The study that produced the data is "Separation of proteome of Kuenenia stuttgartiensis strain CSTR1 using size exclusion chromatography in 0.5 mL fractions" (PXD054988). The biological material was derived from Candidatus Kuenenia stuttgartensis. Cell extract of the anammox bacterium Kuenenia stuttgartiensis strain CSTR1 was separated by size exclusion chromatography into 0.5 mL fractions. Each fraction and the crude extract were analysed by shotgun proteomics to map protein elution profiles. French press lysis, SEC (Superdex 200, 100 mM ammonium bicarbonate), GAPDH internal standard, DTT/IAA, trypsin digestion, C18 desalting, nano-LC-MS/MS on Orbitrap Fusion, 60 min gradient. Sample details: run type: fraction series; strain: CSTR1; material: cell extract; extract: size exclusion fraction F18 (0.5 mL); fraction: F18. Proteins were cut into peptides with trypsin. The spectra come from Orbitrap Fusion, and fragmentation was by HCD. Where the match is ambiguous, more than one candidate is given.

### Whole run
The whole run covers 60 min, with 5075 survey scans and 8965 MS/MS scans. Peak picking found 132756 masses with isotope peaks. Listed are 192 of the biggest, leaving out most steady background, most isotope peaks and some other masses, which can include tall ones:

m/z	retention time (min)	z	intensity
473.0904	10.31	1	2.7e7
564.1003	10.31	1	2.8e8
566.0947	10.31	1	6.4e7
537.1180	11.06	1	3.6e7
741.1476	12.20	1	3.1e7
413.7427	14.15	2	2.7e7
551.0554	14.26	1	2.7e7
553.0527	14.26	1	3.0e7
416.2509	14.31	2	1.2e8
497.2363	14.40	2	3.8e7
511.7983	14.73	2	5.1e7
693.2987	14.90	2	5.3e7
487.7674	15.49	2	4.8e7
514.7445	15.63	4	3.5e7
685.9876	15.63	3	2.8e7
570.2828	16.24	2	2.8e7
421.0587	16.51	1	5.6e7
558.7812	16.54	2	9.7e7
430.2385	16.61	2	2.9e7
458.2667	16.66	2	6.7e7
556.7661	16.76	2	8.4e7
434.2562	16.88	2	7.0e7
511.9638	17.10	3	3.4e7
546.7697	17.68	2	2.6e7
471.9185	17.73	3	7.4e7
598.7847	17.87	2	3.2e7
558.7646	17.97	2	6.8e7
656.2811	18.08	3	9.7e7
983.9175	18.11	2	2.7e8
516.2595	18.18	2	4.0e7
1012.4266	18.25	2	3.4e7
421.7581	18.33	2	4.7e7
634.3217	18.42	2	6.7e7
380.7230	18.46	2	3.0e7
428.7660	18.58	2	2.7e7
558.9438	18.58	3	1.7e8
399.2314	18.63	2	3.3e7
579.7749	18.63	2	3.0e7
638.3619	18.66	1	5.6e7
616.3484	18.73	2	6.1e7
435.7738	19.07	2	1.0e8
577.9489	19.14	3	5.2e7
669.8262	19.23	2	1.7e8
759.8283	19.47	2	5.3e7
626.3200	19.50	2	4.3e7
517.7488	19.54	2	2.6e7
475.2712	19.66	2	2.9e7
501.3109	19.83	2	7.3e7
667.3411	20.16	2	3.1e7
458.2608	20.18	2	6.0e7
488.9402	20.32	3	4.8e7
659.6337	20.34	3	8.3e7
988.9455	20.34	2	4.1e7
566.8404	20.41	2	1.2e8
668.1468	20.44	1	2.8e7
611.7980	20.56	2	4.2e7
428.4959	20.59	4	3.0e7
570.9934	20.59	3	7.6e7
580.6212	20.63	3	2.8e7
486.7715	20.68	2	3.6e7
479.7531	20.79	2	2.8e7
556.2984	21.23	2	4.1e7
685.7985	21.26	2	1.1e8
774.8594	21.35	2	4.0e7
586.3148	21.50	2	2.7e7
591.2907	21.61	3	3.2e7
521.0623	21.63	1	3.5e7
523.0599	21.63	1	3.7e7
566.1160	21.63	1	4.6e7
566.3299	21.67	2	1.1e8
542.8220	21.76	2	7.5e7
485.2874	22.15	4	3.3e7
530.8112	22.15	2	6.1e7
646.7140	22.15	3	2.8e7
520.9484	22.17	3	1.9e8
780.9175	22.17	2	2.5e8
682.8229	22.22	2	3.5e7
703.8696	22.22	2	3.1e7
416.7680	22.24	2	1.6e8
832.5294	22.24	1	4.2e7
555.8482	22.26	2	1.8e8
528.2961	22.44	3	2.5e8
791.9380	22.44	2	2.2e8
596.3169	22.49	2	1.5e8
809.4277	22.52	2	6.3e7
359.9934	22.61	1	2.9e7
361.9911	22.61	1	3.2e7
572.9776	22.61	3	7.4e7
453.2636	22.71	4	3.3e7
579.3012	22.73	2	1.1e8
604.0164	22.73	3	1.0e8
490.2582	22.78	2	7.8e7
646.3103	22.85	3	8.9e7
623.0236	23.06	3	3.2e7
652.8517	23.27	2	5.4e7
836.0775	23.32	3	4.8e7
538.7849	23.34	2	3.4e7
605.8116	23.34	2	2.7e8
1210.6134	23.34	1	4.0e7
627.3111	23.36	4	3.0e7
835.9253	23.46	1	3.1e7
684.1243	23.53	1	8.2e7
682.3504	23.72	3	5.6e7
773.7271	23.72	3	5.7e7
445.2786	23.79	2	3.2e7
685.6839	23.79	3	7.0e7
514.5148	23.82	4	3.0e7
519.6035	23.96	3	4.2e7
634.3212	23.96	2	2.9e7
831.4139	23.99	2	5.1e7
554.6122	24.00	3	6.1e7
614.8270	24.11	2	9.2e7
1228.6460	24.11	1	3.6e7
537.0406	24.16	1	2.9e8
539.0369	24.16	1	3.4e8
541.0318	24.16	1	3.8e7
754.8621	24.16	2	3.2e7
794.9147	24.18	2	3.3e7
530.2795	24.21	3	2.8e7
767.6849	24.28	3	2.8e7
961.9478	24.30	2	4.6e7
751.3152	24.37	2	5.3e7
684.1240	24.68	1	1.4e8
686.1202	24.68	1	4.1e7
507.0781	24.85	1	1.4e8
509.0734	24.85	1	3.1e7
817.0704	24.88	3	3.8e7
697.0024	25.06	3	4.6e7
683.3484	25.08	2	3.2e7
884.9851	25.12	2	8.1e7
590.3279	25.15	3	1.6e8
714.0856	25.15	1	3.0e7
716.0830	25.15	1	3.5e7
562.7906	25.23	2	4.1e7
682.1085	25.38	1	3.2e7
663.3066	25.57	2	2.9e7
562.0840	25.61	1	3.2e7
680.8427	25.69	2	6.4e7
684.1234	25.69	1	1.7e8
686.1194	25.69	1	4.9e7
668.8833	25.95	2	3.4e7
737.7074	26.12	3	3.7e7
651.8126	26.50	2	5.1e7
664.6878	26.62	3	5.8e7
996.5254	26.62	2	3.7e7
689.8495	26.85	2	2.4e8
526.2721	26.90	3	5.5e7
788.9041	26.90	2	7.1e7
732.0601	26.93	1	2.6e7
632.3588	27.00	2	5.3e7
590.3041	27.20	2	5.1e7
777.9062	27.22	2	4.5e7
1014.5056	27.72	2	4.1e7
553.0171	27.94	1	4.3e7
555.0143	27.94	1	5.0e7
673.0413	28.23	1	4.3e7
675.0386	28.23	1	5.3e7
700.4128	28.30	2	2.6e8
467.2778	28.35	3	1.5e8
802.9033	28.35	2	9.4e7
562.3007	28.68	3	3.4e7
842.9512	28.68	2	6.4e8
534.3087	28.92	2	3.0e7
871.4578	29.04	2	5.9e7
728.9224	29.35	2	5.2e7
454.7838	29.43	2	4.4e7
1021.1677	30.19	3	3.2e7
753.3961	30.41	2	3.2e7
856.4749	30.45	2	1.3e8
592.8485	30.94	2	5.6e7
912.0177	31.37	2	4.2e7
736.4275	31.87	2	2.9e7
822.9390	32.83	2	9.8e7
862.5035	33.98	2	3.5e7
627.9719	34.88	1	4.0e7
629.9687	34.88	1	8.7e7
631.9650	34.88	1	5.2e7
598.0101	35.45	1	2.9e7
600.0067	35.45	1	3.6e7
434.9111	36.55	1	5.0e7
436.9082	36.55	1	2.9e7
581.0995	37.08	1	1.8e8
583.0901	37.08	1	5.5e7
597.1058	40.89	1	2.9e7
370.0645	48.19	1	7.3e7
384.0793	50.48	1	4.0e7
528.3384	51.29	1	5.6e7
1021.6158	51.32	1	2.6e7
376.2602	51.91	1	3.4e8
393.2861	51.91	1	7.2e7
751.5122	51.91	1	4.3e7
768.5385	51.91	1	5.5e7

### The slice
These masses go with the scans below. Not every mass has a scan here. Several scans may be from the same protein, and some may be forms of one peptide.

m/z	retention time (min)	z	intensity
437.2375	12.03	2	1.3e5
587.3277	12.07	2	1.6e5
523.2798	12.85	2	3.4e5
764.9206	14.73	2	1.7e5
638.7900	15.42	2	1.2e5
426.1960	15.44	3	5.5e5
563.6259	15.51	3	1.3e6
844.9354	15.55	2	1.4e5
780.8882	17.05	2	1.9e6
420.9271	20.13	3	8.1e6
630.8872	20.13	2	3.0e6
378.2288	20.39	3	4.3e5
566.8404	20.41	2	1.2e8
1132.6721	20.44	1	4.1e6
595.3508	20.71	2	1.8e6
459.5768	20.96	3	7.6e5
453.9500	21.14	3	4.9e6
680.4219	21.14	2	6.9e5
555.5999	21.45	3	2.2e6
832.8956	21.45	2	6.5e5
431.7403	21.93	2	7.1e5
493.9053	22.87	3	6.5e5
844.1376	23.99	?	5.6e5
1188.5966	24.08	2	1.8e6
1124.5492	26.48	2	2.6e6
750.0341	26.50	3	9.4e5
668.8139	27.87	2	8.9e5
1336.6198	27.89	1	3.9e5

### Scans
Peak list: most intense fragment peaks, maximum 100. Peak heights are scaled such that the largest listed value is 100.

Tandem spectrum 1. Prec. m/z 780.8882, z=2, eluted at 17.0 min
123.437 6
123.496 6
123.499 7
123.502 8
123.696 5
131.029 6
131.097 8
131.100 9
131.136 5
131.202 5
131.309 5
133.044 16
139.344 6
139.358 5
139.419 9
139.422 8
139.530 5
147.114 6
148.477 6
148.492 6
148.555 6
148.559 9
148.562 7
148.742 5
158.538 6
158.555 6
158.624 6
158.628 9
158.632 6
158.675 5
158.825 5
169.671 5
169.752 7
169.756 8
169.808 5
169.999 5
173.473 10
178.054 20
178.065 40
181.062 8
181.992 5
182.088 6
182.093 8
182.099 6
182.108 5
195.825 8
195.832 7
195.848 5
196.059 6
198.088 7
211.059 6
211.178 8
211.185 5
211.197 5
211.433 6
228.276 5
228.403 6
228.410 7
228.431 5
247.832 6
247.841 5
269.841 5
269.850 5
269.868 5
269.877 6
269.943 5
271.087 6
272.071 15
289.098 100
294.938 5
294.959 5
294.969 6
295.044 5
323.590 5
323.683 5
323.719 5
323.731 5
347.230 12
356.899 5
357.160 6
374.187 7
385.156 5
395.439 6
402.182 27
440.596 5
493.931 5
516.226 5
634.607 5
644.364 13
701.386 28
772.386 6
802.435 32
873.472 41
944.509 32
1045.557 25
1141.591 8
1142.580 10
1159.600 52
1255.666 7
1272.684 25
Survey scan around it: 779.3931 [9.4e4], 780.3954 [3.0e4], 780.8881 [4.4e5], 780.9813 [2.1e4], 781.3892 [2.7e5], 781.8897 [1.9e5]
Fragment annotation: 147.114 = y(1) | 347.230 = y(3) | 644.364 = y(6) | 701.386 = y(7) | 802.435 = y(8) | 873.472 = y(9) | 944.509 = y(10) | 1045.557 = y(11) | 1159.600 = y(12) | 1272.684 = y(13) | 289.098 = b(2) | 402.182 = b(3) | 516.226 = b(4) | 1141.591 = y(12)-H2O | 1142.580 = y(12)-NH3 | 1255.666 = y(13)-NH3 | 271.087 = b(2)-H2O | 272.071 = b(2)-NH3 | 385.156 = b(3)-NH3 | 133.044 = a(1) | 374.187 = a(3)
Candidate: C[+57.0215]QINTAATGPAETVK
Confidence in the match: high, 99%

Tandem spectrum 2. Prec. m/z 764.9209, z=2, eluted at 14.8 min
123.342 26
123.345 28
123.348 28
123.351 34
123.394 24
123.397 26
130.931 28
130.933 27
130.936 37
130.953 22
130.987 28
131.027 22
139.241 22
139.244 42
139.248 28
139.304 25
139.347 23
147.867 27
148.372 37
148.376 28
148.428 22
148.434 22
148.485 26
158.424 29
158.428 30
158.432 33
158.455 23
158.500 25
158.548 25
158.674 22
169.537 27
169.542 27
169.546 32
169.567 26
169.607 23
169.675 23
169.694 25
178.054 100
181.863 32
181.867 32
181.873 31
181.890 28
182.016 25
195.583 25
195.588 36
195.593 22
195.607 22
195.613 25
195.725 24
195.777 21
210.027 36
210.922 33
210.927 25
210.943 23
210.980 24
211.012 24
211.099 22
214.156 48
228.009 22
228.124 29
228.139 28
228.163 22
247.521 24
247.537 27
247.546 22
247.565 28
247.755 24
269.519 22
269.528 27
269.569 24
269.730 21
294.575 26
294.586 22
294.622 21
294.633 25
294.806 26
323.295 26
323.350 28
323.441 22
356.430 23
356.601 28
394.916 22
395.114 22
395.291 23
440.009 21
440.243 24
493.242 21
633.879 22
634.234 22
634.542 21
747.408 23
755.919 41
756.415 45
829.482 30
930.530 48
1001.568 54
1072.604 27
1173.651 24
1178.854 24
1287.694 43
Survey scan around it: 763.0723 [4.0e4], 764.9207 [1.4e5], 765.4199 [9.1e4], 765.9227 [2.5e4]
Fragment annotation: 829.482 = y(8) | 930.530 = y(9) | 1001.568 = y(10) | 1072.604 = y(11) | 1173.651 = y(12) | 1287.694 = y(13) | 214.156 = a(2) | 755.919 = prec-H2O²⁺ | 756.415 = prec-NH3²⁺
Candidate: QINTAATGPAETVKK
Confidence in the match: low, 55%

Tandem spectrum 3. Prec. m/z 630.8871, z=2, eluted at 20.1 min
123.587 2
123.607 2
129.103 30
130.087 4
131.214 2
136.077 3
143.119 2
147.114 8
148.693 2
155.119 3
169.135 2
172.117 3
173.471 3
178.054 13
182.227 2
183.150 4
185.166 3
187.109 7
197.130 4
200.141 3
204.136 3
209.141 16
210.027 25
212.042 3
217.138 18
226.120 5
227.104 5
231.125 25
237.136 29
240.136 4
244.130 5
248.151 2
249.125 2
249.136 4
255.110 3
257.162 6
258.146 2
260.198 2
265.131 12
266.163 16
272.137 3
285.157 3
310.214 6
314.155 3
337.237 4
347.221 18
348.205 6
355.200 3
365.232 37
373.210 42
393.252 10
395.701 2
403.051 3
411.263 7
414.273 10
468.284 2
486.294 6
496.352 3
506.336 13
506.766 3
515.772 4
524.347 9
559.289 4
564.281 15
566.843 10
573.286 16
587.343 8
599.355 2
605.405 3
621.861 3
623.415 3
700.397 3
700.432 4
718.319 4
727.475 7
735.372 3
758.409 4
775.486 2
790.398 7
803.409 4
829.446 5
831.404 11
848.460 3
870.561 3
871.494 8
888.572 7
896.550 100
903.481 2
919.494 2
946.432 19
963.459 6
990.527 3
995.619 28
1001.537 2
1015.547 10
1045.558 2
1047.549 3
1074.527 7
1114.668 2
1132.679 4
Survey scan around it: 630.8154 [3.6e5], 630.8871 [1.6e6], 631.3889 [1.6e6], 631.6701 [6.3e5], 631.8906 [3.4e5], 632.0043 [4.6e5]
Fragment annotation: 147.114 = y(1) | 373.210 = y(3) | 486.294 = y(4) | 587.343 = y(5) | 700.432 = y(6) | 896.550 = y(8) | 995.619 = y(9) | 1132.679 = y(10) | 566.843 = y(10)²⁺ | 266.163 = b(2) | 365.232 = b(3) | 775.486 = b(7) | 888.572 = b(8) | 1114.668 = b(10) | 129.103 = y(1)-H2O | 130.087 = y(1)-NH3 | 258.146 = y(2)-H2O | 355.200 = y(3)-H2O | 468.284 = y(4)-H2O | 248.151 = b(2)-H2O | 249.136 = b(2)-NH3 | 347.221 = b(3)-H2O | 348.205 = b(3)-NH3 | 870.561 = b(8)-H2O | 337.237 = a(3) | 310.214 = internal PVI | 411.263 = internal PVIT | 524.347 = internal PVITL
Candidate: KHVPVITLPEK
Confidence in the match: high, 99%
Probable co-eluting peptide: MISVETGQPIGK (2+, m/z 630.34): 204.136 = y(2) | 414.273 = y(4) | 599.355 = y(6) | 829.446 = y(8) | 1015.547 = y(10)

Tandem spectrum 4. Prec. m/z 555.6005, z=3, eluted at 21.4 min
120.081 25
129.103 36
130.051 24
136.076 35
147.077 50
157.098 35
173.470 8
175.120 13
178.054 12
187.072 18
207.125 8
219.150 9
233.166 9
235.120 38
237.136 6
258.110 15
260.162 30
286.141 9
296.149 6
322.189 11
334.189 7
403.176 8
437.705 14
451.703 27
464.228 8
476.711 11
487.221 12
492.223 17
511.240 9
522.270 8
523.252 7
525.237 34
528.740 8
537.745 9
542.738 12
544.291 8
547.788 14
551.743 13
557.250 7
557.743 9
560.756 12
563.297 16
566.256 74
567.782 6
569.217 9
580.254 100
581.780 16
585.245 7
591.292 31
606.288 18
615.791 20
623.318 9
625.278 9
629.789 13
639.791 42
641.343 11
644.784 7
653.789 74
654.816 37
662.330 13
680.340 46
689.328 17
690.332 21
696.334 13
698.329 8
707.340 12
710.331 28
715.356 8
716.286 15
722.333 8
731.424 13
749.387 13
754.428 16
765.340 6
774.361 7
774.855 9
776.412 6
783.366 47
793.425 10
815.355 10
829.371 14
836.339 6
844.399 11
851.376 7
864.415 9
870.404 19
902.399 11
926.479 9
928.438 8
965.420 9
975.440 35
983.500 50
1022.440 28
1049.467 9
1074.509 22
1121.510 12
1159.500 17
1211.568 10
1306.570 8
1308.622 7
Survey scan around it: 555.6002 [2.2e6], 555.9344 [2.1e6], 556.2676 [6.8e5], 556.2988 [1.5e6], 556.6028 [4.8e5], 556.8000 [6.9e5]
Fragment annotation: 147.077 = y(1) | 260.162 = y(2) | 544.291 = y(4) | 715.356 = y(6) | 844.399 = y(7) | 975.440 = y(8) | 1074.509 = y(9) | 1211.568 = y(10) | 606.288 = y(10)²⁺ | 1308.622 = y(11) | 654.816 = y(11)²⁺ | 690.332 = y(12)²⁺ | 783.366 = y(14)²⁺ | 157.098 = b(2) | 286.141 = b(3) | 591.292 = b(6) | 296.149 = b(6)²⁺ | 1121.510 = b(11) | 629.789 = b(12)²⁺ | 130.051 = y(1)-NH3 | 698.329 = y(6)-NH3 | 774.361 = y(14)-H2O²⁺ | 774.855 = y(14)-NH3²⁺ | 129.103 = a(2) | 563.297 = a(6) | 258.110 = internal GEA | 334.189 = internal PHV | 120.081 = immonium F
Candidate: VGEAPHVMENGHFIQ
Confidence in the match: high, 99%

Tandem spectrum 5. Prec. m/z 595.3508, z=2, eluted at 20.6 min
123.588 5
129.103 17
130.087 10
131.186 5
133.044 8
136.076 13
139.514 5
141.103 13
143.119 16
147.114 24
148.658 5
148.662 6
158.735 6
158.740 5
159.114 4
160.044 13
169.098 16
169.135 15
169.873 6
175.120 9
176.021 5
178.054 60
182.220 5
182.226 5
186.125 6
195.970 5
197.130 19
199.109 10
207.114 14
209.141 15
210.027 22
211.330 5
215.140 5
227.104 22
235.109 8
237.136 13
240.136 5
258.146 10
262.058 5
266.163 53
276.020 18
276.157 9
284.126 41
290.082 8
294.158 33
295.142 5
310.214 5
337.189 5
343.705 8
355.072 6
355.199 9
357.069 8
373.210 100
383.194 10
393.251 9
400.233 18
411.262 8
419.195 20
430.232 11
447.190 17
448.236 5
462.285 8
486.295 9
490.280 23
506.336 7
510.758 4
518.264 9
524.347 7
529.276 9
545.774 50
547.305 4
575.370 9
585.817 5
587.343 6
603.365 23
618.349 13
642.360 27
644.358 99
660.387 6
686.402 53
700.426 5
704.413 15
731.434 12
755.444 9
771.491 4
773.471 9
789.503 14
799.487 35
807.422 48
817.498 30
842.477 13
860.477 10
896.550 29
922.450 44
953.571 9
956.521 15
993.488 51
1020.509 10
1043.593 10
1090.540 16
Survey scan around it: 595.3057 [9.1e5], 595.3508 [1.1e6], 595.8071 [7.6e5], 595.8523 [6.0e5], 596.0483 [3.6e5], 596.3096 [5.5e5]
Fragment annotation: 147.114 = y(1) | 276.157 = y(2) | 373.210 = y(3) | 486.295 = y(4) | 587.343 = y(5) | 700.426 = y(6) | 896.550 = y(8) | 294.158 = b(2) | 490.280 = b(4) | 603.365 = b(5) | 704.413 = b(6) | 817.498 = b(7) | 1043.593 = b(9) | 129.103 = y(1)-H2O | 130.087 = y(1)-NH3 | 258.146 = y(2)-H2O | 355.199 = y(3)-H2O | 686.402 = b(6)-H2O | 343.705 = b(6)-H2O²⁺ | 266.163 = a(2) | 462.285 = a(4) | 575.370 = a(5) | 789.503 = a(7) | 310.214 = internal PVI | 411.262 = internal PVIT | 524.347 = internal PVITL
Candidate: [+57.0215]-HVPVITLPEK
Confidence in the match: very low, 25%
Other possibilities: H[+57.0215]VPVITLPEK (very low, 25%)

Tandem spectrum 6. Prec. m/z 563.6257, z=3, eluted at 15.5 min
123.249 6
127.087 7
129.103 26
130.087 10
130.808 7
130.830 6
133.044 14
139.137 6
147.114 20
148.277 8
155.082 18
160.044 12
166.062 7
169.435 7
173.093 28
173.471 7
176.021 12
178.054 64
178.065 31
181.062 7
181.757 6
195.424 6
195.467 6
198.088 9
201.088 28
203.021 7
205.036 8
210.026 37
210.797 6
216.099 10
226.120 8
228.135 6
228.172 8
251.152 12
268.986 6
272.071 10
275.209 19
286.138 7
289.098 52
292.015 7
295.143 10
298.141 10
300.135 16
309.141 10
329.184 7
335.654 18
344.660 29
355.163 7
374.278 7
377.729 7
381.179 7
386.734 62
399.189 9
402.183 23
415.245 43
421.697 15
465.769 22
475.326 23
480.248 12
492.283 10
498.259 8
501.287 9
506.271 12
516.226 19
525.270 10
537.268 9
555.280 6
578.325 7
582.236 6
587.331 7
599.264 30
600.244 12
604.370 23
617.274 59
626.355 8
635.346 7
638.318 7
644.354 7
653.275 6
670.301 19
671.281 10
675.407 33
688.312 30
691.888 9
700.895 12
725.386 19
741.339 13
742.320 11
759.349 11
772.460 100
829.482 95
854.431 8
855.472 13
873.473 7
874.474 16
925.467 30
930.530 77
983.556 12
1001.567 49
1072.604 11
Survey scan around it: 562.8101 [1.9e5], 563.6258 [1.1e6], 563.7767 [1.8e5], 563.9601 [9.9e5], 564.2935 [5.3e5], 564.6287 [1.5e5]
Compared with scan 1, the neutral mass is about 128.09 Da heavier. Shared peaks include that scan's b(2), b(3), b(4) and y(1). Moved by the same mass: scan 1's y(3) to 475.326 (y(4) here), y(6) to 772.460 (y(7) here), y(7) to 829.482 (y(8) here), y(8) to 930.530 (y(9) here), y(9) to 1001.567 (y(10) here).
Fragment annotation: 147.114 = y(1) | 275.209 = y(2) | 374.278 = y(3) | 475.326 = y(4) | 604.370 = y(5) | 675.407 = y(6) | 772.460 = y(7) | 386.734 = y(7)²⁺ | 829.482 = y(8) | 415.245 = y(8)²⁺ | 930.530 = y(9) | 465.769 = y(9)²⁺ | 1001.567 = y(10) | 501.287 = y(10)²⁺ | 1072.604 = y(11) | 587.331 = y(12)²⁺ | 644.354 = y(13)²⁺ | 700.895 = y(14)²⁺ | 289.098 = b(2) | 402.183 = b(3) | 516.226 = b(4) | 617.274 = b(5) | 688.312 = b(6) | 759.349 = b(7) | 129.103 = y(1)-H2O | 130.087 = y(1)-NH3 | 377.729 = y(7)-H2O²⁺ | 983.556 = y(10)-H2O | 492.283 = y(10)-H2O²⁺ | 578.325 = y(12)-H2O²⁺ | 635.346 = y(13)-H2O²⁺ | 691.888 = y(14)-H2O²⁺ | 272.071 = b(2)-NH3 | 599.264 = b(5)-H2O | 600.244 = b(5)-NH3 | 670.301 = b(6)-H2O | 671.281 = b(6)-NH3 | 741.339 = b(7)-H2O | 742.320 = b(7)-NH3 | 133.044 = a(1) | 127.087 = internal GP-CO | 155.082 = internal GP | 173.093 = internal TA | 198.088 = internal NT-H2O | 201.088 = internal AE | 216.099 = internal NT | 226.120 = internal GPA | 228.135 = internal IN | 228.172 = internal VK | 298.141 = internal PAE | 329.184 = internal INT | 355.163 = internal GPAE | 399.189 = internal PAET | 498.259 = internal PAETV | 626.355 = internal PAETVK
Candidate: C[+57.0215]QINTAATGPAETVKK
Confidence in the match: high, 99%

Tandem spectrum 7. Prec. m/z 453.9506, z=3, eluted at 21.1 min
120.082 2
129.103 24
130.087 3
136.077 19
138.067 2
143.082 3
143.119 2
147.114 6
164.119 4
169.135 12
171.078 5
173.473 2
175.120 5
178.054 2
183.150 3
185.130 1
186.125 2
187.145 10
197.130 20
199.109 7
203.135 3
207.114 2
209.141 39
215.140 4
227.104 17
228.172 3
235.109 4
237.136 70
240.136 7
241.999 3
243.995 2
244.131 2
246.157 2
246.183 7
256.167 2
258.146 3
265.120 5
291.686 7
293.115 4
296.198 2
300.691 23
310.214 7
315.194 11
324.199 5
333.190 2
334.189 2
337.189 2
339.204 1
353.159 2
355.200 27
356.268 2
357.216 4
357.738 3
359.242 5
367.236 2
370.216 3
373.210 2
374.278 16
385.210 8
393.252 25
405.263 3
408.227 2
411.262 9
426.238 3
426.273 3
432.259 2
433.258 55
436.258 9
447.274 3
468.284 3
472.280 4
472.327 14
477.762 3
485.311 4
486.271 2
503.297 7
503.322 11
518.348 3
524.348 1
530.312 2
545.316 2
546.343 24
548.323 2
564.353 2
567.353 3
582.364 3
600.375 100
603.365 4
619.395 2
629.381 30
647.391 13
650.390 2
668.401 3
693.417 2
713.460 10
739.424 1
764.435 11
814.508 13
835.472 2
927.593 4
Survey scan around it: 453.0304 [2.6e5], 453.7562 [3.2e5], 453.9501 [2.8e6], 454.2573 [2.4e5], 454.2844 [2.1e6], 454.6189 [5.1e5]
Fragment annotation: 147.114 = y(1) | 246.183 = y(2) | 374.278 = y(3) | 503.322 = y(4) | 600.375 = y(5) | 300.691 = y(5)²⁺ | 713.460 = y(6) | 814.508 = y(7) | 927.593 = y(8) | 237.136 = b(2) | 334.189 = b(3) | 433.258 = b(4) | 546.343 = b(5) | 647.391 = b(6) | 324.199 = b(6)²⁺ | 129.103 = y(1)-H2O | 130.087 = y(1)-NH3 | 228.172 = y(2)-H2O | 356.268 = y(3)-H2O | 485.311 = y(4)-H2O | 582.364 = y(5)-H2O | 291.686 = y(5)-H2O²⁺ | 629.381 = b(6)-H2O | 315.194 = b(6)-H2O²⁺ | 209.141 = a(2) | 405.263 = a(4) | 518.348 = a(5) | 619.395 = a(6) | 169.135 = internal VP-CO | 187.145 = internal IT-CO | 197.130 = internal VP | 199.109 = internal PE-CO | 215.140 = internal IT | 227.104 = internal PE | 240.136 = internal EK-H2O | 258.146 = internal EK | 296.198 = internal VPV | 310.214 = internal PVI | 337.189 = internal PEK-H2O | 339.204 = internal EKV-H2O | 355.200 = internal PEK | 357.216 = internal EKV | 411.262 = internal PVIT | 468.284 = internal LPEK | 524.348 = internal PVITL
Candidate: HVPVITLPEKVK
Confidence in the match: high, 99%

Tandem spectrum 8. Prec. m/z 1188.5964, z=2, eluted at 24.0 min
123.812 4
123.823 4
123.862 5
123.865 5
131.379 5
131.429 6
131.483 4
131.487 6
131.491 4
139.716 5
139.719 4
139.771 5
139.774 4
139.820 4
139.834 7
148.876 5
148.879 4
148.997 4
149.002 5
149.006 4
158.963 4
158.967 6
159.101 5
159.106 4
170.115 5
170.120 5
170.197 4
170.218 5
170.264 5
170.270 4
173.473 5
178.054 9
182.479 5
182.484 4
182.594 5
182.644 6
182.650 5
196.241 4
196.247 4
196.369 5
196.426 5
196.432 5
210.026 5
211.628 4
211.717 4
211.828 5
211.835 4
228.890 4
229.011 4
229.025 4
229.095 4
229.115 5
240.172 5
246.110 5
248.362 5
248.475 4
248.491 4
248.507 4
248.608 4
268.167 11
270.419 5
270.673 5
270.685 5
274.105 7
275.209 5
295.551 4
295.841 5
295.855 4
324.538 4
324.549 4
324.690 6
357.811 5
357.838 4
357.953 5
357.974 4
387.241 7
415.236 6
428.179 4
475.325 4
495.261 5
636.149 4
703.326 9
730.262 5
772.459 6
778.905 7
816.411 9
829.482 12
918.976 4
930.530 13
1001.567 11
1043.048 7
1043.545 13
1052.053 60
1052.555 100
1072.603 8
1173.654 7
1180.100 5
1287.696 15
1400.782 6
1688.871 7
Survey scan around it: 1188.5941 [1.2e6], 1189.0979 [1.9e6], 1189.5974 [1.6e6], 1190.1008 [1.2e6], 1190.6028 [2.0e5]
Compared with scan 6, this peptide measures about 687.32 Da heavier. Recurring here: scan 6's y(2), y(4), y(7), y(8), y(9), y(10) and y(11).
Fragment annotation: 275.209 = y(2) | 475.325 = y(4) | 772.459 = y(7) | 829.482 = y(8) | 930.530 = y(9) | 1001.567 = y(10) | 1072.603 = y(11) | 1173.654 = y(12) | 1287.696 = y(13) | 1400.782 = y(14) | 1688.871 = y(16) | 1052.053 = y(20)²⁺ | 274.105 = b(2) | 428.179 = b(4) | 1043.048 = y(20)-H2O²⁺ | 1043.545 = y(20)-NH3²⁺ | 246.110 = a(2) | 1180.100 = prec-NH3²⁺ | 268.167 = internal PGL | 415.236 = internal PGLF | 703.326 = internal PGLFC[+57.0215]Q | 1052.555 = y(20)²⁺+i
Candidate: [+57.0215]-SEPGLFC[+57.0215]QINTAATGPAETVKK
Confidence in the match: medium, 70%

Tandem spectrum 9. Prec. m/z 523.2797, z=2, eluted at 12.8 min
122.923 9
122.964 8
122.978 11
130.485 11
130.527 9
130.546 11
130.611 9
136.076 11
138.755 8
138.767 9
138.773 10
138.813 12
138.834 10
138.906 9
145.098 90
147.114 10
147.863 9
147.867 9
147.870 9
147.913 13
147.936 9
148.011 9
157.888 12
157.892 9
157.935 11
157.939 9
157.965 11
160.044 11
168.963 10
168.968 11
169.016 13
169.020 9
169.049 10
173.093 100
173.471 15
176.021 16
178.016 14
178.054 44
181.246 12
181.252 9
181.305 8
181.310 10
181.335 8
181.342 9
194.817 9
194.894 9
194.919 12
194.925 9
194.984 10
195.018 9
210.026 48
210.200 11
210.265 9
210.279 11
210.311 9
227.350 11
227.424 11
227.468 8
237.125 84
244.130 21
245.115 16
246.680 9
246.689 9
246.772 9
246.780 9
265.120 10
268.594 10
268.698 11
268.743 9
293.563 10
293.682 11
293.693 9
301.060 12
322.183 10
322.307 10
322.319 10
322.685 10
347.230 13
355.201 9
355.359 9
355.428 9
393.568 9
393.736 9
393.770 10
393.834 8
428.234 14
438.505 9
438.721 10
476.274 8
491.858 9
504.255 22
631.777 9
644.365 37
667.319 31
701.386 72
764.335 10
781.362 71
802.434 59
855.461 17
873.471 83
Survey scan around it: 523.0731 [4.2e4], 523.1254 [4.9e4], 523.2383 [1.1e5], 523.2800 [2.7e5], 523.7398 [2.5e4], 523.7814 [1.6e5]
Relative to scan 1, the neutral mass is about 515.22 Da lighter. Recurring here: that scan's y(1), y(3), y(6), y(7), y(8) and y(9).
Fragment annotation: 147.114 = y(1) | 347.230 = y(3) | 476.274 = y(4) | 644.365 = y(6) | 322.685 = y(6)²⁺ | 701.386 = y(7) | 802.434 = y(8) | 873.471 = y(9) | 173.093 = b(2) | 244.130 = b(3) | 855.461 = y(9)-H2O | 428.234 = y(9)-H2O²⁺ | 145.098 = a(2)
Candidate: TAATGPAETVK
Confidence in the match: high, 99%

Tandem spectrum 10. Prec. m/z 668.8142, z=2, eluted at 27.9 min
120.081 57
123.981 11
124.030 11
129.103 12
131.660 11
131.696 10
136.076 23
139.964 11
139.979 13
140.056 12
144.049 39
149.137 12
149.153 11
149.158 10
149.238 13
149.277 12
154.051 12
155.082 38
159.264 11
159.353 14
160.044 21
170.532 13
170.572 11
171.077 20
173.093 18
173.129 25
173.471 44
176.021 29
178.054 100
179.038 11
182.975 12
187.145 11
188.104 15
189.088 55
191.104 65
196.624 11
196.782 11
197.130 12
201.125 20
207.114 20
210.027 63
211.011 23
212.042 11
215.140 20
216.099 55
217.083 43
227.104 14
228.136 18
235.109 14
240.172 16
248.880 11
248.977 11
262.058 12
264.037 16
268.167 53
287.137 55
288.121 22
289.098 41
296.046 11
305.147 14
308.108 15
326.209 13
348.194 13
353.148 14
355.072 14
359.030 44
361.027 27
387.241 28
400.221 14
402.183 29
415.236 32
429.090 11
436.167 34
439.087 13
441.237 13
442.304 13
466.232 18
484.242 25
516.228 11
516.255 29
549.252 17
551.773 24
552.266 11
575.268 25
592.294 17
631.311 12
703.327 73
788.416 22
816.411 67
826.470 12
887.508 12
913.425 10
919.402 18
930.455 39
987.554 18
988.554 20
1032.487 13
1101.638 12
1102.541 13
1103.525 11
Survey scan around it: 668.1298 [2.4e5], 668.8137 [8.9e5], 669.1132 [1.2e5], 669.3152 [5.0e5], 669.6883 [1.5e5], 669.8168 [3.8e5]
Fragment annotation: 191.104 = y(2) | 305.147 = y(3) | 217.083 = b(2) | 484.242 = b(5) | 631.311 = b(6) | 919.402 = b(8) | 1032.487 = b(9) | 173.093 = y(2)-H2O | 287.137 = y(3)-H2O | 288.121 = y(3)-NH3 | 400.221 = y(4)-H2O | 1102.541 = y(10)-H2O | 1103.525 = y(10)-NH3 | 353.148 = b(4)-H2O | 466.232 = b(5)-H2O | 189.088 = a(2) | 268.167 = internal PGL | 402.183 = internal C[+57.0215]QI | 415.236 = internal PGLF | 436.167 = internal FC[+57.0215]Q | 516.228 = internal C[+57.0215]QIN | 549.252 = internal LFC[+57.0215]Q | 575.268 = internal PGLFC[+57.0215] | 703.327 = internal PGLFC[+57.0215]Q | 120.081 = immonium F
Candidate: SEPGLFC[+57.0215]QINTA
Confidence in the match: high, 99%

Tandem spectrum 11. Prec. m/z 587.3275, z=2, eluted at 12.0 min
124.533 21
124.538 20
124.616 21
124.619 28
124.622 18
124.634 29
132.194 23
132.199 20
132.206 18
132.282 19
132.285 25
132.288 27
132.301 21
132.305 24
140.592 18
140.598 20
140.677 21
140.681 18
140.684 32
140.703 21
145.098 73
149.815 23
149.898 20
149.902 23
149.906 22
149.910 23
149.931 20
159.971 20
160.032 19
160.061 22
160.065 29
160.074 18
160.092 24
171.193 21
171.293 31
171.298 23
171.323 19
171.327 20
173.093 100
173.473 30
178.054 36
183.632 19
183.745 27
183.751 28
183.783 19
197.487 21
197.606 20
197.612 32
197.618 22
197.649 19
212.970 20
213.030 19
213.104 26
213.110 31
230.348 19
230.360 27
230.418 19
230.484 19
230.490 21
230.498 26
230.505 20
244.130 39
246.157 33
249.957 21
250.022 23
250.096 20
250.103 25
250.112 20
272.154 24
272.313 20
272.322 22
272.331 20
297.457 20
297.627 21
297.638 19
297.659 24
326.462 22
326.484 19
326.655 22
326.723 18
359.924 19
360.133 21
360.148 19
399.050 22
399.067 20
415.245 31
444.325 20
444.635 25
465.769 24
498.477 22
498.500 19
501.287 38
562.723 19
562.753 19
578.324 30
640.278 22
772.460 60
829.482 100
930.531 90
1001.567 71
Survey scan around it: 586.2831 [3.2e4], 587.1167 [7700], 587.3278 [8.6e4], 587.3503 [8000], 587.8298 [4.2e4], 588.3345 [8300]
Fragment annotation: 772.460 = y(7) | 829.482 = y(8) | 415.245 = y(8)²⁺ | 930.531 = y(9) | 465.769 = y(9)²⁺ | 1001.567 = y(10) | 501.287 = y(10)²⁺ | 173.093 = b(2) | 244.130 = b(3) | 145.098 = a(2) | 578.324 = prec-H2O²⁺
Candidate: TAATGPAETVKK
Confidence in the match: low, 45%

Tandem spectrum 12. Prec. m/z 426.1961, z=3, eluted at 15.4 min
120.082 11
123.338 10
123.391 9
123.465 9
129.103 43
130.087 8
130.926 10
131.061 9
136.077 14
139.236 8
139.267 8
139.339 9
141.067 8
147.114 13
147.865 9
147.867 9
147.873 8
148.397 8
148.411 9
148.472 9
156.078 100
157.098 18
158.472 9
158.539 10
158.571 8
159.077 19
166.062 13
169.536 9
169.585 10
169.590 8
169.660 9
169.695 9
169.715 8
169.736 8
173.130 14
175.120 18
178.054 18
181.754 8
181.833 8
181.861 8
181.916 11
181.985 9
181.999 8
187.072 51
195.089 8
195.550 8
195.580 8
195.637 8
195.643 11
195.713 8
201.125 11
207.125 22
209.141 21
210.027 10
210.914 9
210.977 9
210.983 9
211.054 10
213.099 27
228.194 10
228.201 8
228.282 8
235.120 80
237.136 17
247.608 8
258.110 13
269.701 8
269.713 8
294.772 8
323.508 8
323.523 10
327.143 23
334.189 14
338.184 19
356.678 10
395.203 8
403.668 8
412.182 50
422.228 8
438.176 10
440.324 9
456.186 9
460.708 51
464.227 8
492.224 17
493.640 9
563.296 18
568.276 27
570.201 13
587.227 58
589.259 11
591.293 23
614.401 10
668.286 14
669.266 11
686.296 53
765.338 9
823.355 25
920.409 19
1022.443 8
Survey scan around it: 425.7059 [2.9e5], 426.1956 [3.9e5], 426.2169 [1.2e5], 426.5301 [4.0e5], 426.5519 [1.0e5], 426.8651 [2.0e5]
Compared with scan 4, this peptide measures about 388.21 Da lighter. Recurring here: that scan's b(2) and b(6). Shifted by that mass: scan 4's y(4) to 156.078 (y(1) here), y(6) to 327.143 (y(3) here), y(7) to 456.186 (y(4) here), y(8) to 587.227 (y(5) here), y(9) to 686.296 (y(6) here).
Fragment annotation: 156.078 = y(1) | 213.099 = y(2) | 327.143 = y(3) | 456.186 = y(4) | 587.227 = y(5) | 686.296 = y(6) | 823.355 = y(7) | 412.182 = y(7)²⁺ | 920.409 = y(8) | 460.708 = y(8)²⁺ | 589.259 = y(11)²⁺ | 157.098 = b(2) | 591.293 = b(6) | 195.089 = y(2)-H2O | 438.176 = y(4)-H2O | 570.201 = y(5)-NH3 | 668.286 = y(6)-H2O | 669.266 = y(6)-NH3 | 403.668 = y(7)-NH3²⁺ | 129.103 = a(2) | 563.296 = a(6) | 258.110 = internal GEA | 334.189 = internal PHV
Candidate: VGEAPHVMENGH
Confidence in the match: high, 99%

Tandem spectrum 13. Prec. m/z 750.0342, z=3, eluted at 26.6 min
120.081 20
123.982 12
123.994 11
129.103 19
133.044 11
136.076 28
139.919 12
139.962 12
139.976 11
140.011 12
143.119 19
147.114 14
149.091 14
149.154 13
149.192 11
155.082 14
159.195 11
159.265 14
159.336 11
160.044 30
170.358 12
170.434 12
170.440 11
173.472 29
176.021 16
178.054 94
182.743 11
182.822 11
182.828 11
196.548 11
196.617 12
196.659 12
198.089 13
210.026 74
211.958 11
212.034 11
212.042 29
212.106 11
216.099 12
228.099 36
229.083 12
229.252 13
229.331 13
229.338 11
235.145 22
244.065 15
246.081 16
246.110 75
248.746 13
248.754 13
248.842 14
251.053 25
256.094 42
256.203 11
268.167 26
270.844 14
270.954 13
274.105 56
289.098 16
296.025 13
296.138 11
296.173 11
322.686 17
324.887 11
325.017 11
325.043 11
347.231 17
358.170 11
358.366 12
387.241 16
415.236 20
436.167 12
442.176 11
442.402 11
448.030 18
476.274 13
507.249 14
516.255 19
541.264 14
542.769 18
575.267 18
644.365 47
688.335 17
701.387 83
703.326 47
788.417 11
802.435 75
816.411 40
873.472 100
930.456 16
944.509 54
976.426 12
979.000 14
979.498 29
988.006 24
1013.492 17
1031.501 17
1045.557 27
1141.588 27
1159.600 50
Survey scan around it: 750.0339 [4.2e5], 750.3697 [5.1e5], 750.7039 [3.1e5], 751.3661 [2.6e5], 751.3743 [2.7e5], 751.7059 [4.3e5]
Against scan 1, the neutral mass is about 687.32 Da heavier. Recurring here: that scan's y(3), y(6), y(7), y(8), y(9), y(10), y(11) and y(12). Moved by the same mass: scan 1's b(2) to 976.426 (b(8) here).
Fragment annotation: 147.114 = y(1) | 347.231 = y(3) | 476.274 = y(4) | 644.365 = y(6) | 322.686 = y(6)²⁺ | 701.387 = y(7) | 802.435 = y(8) | 873.472 = y(9) | 944.509 = y(10) | 1045.557 = y(11) | 1159.600 = y(12) | 988.006 = y(19)²⁺ | 274.105 = b(2) | 541.264 = b(5) | 688.335 = b(6) | 976.426 = b(8) | 129.103 = y(1)-H2O | 1141.588 = y(12)-H2O | 979.000 = y(19)-H2O²⁺ | 979.498 = y(19)-NH3²⁺ | 256.094 = b(2)-H2O | 246.110 = a(2) | 268.167 = internal PGL | 415.236 = internal PGLF | 436.167 = internal FC[+57.0215]Q | 575.267 = internal PGLFC[+57.0215] | 703.326 = internal PGLFC[+57.0215]Q | 120.081 = immonium F | 133.044 = immonium C(cam)
Candidate: [+57.0215]-SEPGLFC[+57.0215]QINTAATGPAETVK
Confidence in the match: medium, 70%

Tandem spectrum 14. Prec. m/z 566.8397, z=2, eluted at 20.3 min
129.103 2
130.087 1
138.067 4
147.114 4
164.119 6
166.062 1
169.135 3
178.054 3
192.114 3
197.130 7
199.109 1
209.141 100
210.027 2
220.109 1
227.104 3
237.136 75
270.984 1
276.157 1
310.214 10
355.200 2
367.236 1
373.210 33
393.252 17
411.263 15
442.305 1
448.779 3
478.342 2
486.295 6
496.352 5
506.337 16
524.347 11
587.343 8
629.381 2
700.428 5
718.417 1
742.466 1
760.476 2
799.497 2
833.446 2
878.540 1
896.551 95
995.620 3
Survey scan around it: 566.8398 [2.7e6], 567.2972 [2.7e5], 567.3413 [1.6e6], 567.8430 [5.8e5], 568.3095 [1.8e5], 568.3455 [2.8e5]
Against scan 3, the neutral mass is about 128.09 Da lighter. Recurring here: that scan's y(1), y(3), y(4), y(5), y(6), y(8) and y(9). Moved by the same mass: that scan's b(3) to 237.136 (b(2) here), b(8) to 760.476 (b(7) here).
Fragment annotation: 147.114 = y(1) | 276.157 = y(2) | 373.210 = y(3) | 486.295 = y(4) | 587.343 = y(5) | 700.428 = y(6) | 799.497 = y(7) | 896.551 = y(8) | 448.779 = y(8)²⁺ | 995.620 = y(9) | 237.136 = b(2) | 760.476 = b(7) | 129.103 = y(1)-H2O | 130.087 = y(1)-NH3 | 355.200 = y(3)-H2O | 878.540 = y(8)-H2O | 629.381 = b(6)-H2O | 742.466 = b(7)-H2O | 209.141 = a(2) | 169.135 = internal VP-CO | 197.130 = internal VP | 199.109 = internal PE-CO | 227.104 = internal PE | 310.214 = internal PVI | 411.263 = internal PVIT | 524.347 = internal PVITL
Candidate: HVPVITLPEK
Confidence in the match: high, 99%

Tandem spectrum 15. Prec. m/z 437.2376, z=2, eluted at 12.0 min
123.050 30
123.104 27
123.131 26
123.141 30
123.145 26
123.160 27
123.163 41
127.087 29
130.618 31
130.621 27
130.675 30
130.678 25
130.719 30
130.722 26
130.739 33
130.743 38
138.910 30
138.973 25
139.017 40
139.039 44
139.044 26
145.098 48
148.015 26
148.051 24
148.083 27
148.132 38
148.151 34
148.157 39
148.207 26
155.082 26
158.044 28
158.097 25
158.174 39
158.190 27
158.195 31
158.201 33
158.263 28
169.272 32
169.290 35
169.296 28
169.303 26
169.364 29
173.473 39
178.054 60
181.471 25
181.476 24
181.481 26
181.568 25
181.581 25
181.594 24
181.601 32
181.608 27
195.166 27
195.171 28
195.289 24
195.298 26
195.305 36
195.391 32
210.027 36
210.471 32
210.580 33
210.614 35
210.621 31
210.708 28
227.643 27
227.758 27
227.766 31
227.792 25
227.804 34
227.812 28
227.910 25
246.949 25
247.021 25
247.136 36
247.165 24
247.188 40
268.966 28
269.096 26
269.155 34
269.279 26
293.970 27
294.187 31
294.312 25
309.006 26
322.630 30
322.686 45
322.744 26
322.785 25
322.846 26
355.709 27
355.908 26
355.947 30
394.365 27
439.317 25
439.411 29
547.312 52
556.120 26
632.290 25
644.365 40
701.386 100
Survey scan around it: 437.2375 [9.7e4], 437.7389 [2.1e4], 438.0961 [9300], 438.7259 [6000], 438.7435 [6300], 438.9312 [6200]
Fragment annotation: 547.312 = y(5) | 644.365 = y(6) | 322.686 = y(6)²⁺ | 701.386 = y(7) | 155.082 = b(2)-H2O | 145.098 = a(2)
Candidate: ATGPAETVK
Confidence in the match: low, 40%

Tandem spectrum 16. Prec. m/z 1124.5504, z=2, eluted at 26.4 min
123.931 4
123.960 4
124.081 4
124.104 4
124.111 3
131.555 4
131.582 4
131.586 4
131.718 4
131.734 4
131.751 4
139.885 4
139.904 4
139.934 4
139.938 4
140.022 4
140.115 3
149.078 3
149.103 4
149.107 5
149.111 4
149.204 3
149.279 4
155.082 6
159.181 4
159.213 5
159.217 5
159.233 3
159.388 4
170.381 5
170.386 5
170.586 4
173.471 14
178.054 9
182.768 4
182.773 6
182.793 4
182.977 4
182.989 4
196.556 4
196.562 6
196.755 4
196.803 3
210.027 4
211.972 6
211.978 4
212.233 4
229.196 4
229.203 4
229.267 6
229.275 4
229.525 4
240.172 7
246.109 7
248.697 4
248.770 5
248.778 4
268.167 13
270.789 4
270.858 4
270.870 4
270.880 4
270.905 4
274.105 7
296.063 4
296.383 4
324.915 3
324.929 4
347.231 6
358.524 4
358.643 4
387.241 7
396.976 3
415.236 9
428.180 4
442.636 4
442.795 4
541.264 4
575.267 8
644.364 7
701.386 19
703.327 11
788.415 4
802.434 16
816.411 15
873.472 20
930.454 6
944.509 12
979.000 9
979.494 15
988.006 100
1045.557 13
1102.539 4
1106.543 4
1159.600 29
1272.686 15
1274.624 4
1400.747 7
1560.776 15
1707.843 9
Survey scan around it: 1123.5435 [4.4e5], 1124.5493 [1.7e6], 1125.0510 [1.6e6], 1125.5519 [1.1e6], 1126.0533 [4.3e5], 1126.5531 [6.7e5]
Compared with scan 1, this peptide measures about 687.32 Da heavier. Recurring here: scan 1's y(6), y(7), y(8), y(9), y(10), y(11), y(12) and y(13).
Fragment annotation: 347.231 = y(3) | 644.364 = y(6) | 701.386 = y(7) | 802.434 = y(8) | 873.472 = y(9) | 944.509 = y(10) | 1045.557 = y(11) | 1159.600 = y(12) | 1272.686 = y(13) | 1400.747 = y(14) | 1560.776 = y(15) | 1707.843 = y(16) | 988.006 = y(19)²⁺ | 274.105 = b(2) | 428.180 = b(4) | 541.264 = b(5) | 979.000 = y(19)-H2O²⁺ | 979.494 = y(19)-NH3²⁺ | 246.109 = a(2) | 155.082 = internal PG | 268.167 = internal PGL | 415.236 = internal PGLF | 575.267 = internal PGLFC[+57.0215] | 703.327 = internal PGLFC[+57.0215]Q
Candidate: [+57.0215]-SEPGLFC[+57.0215]QINTAATGPAETVK
Confidence in the match: medium, 70%

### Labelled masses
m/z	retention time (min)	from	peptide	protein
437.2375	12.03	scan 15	ATGPAETVK (only a guess)	Putative superoxide reductase (Q1PVQ5), if the peptide is right
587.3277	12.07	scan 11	TAATGPAETVKK (only a guess)	Putative superoxide reductase (Q1PVQ5), if the peptide is right
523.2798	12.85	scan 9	TAATGPAETVK	Putative superoxide reductase (Q1PVQ5)
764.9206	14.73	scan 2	QINTAATGPAETVKK (uncertain)	Putative superoxide reductase (Q1PVQ5), if the peptide is right
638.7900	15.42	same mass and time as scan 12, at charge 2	VGEAPHVMENGH	Putative superoxide reductase (Q1PVQ5)
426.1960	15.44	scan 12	VGEAPHVMENGH	Putative superoxide reductase (Q1PVQ5)
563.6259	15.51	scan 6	C[+57.0215]QINTAATGPAETVKK	Putative superoxide reductase (Q1PVQ5)
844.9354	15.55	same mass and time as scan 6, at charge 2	C[+57.0215]QINTAATGPAETVKK	Putative superoxide reductase (Q1PVQ5)
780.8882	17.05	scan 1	C[+57.0215]QINTAATGPAETVK	Putative superoxide reductase (Q1PVQ5)
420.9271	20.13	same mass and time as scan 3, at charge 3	KHVPVITLPEK	Putative superoxide reductase (Q1PVQ5)
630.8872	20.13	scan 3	KHVPVITLPEK	Putative superoxide reductase (Q1PVQ5)
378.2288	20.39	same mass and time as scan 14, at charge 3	HVPVITLPEK	Putative superoxide reductase (Q1PVQ5)
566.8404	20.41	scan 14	HVPVITLPEK	Putative superoxide reductase (Q1PVQ5)
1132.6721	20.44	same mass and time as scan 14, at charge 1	HVPVITLPEK	Putative superoxide reductase (Q1PVQ5)
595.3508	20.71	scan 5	[+57.0215]-HVPVITLPEK (only a guess)	Putative superoxide reductase (Q1PVQ5), if the peptide is right
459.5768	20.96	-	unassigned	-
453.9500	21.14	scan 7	HVPVITLPEKVK	Putative superoxide reductase (Q1PVQ5)
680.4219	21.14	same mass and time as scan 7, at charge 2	HVPVITLPEKVK	Putative superoxide reductase (Q1PVQ5)
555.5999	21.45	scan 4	VGEAPHVMENGHFIQ	Putative superoxide reductase (Q1PVQ5)
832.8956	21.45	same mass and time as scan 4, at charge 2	VGEAPHVMENGHFIQ	Putative superoxide reductase (Q1PVQ5)
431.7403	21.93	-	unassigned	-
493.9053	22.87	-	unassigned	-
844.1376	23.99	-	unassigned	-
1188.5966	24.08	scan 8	[+57.0215]-SEPGLFC[+57.0215]QINTAATGPAETVKK (uncertain)	Putative superoxide reductase (Q1PVQ5), if the peptide is right
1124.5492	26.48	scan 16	[+57.0215]-SEPGLFC[+57.0215]QINTAATGPAETVK (uncertain)	Putative superoxide reductase (Q1PVQ5), if the peptide is right
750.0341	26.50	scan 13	[+57.0215]-SEPGLFC[+57.0215]QINTAATGPAETVK (uncertain)	Putative superoxide reductase (Q1PVQ5), if the peptide is right
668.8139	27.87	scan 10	SEPGLFC[+57.0215]QINTA	Putative superoxide reductase (Q1PVQ5)
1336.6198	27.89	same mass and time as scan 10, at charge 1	SEPGLFC[+57.0215]QINTA	Putative superoxide reductase (Q1PVQ5)

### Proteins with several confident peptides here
- Scans 1, 3, 4, 6, 7, 9, 10, 12 and 14: 9 peptides of Putative superoxide reductase (KsCSTR_48350, Q1PVQ5, Kuenenia stuttgartiensis). These scans cover residues 2-35 and 46-60 of its 121 residues. Scans 2, 5, 8, 11, 13, 15 and 16 may belong here too.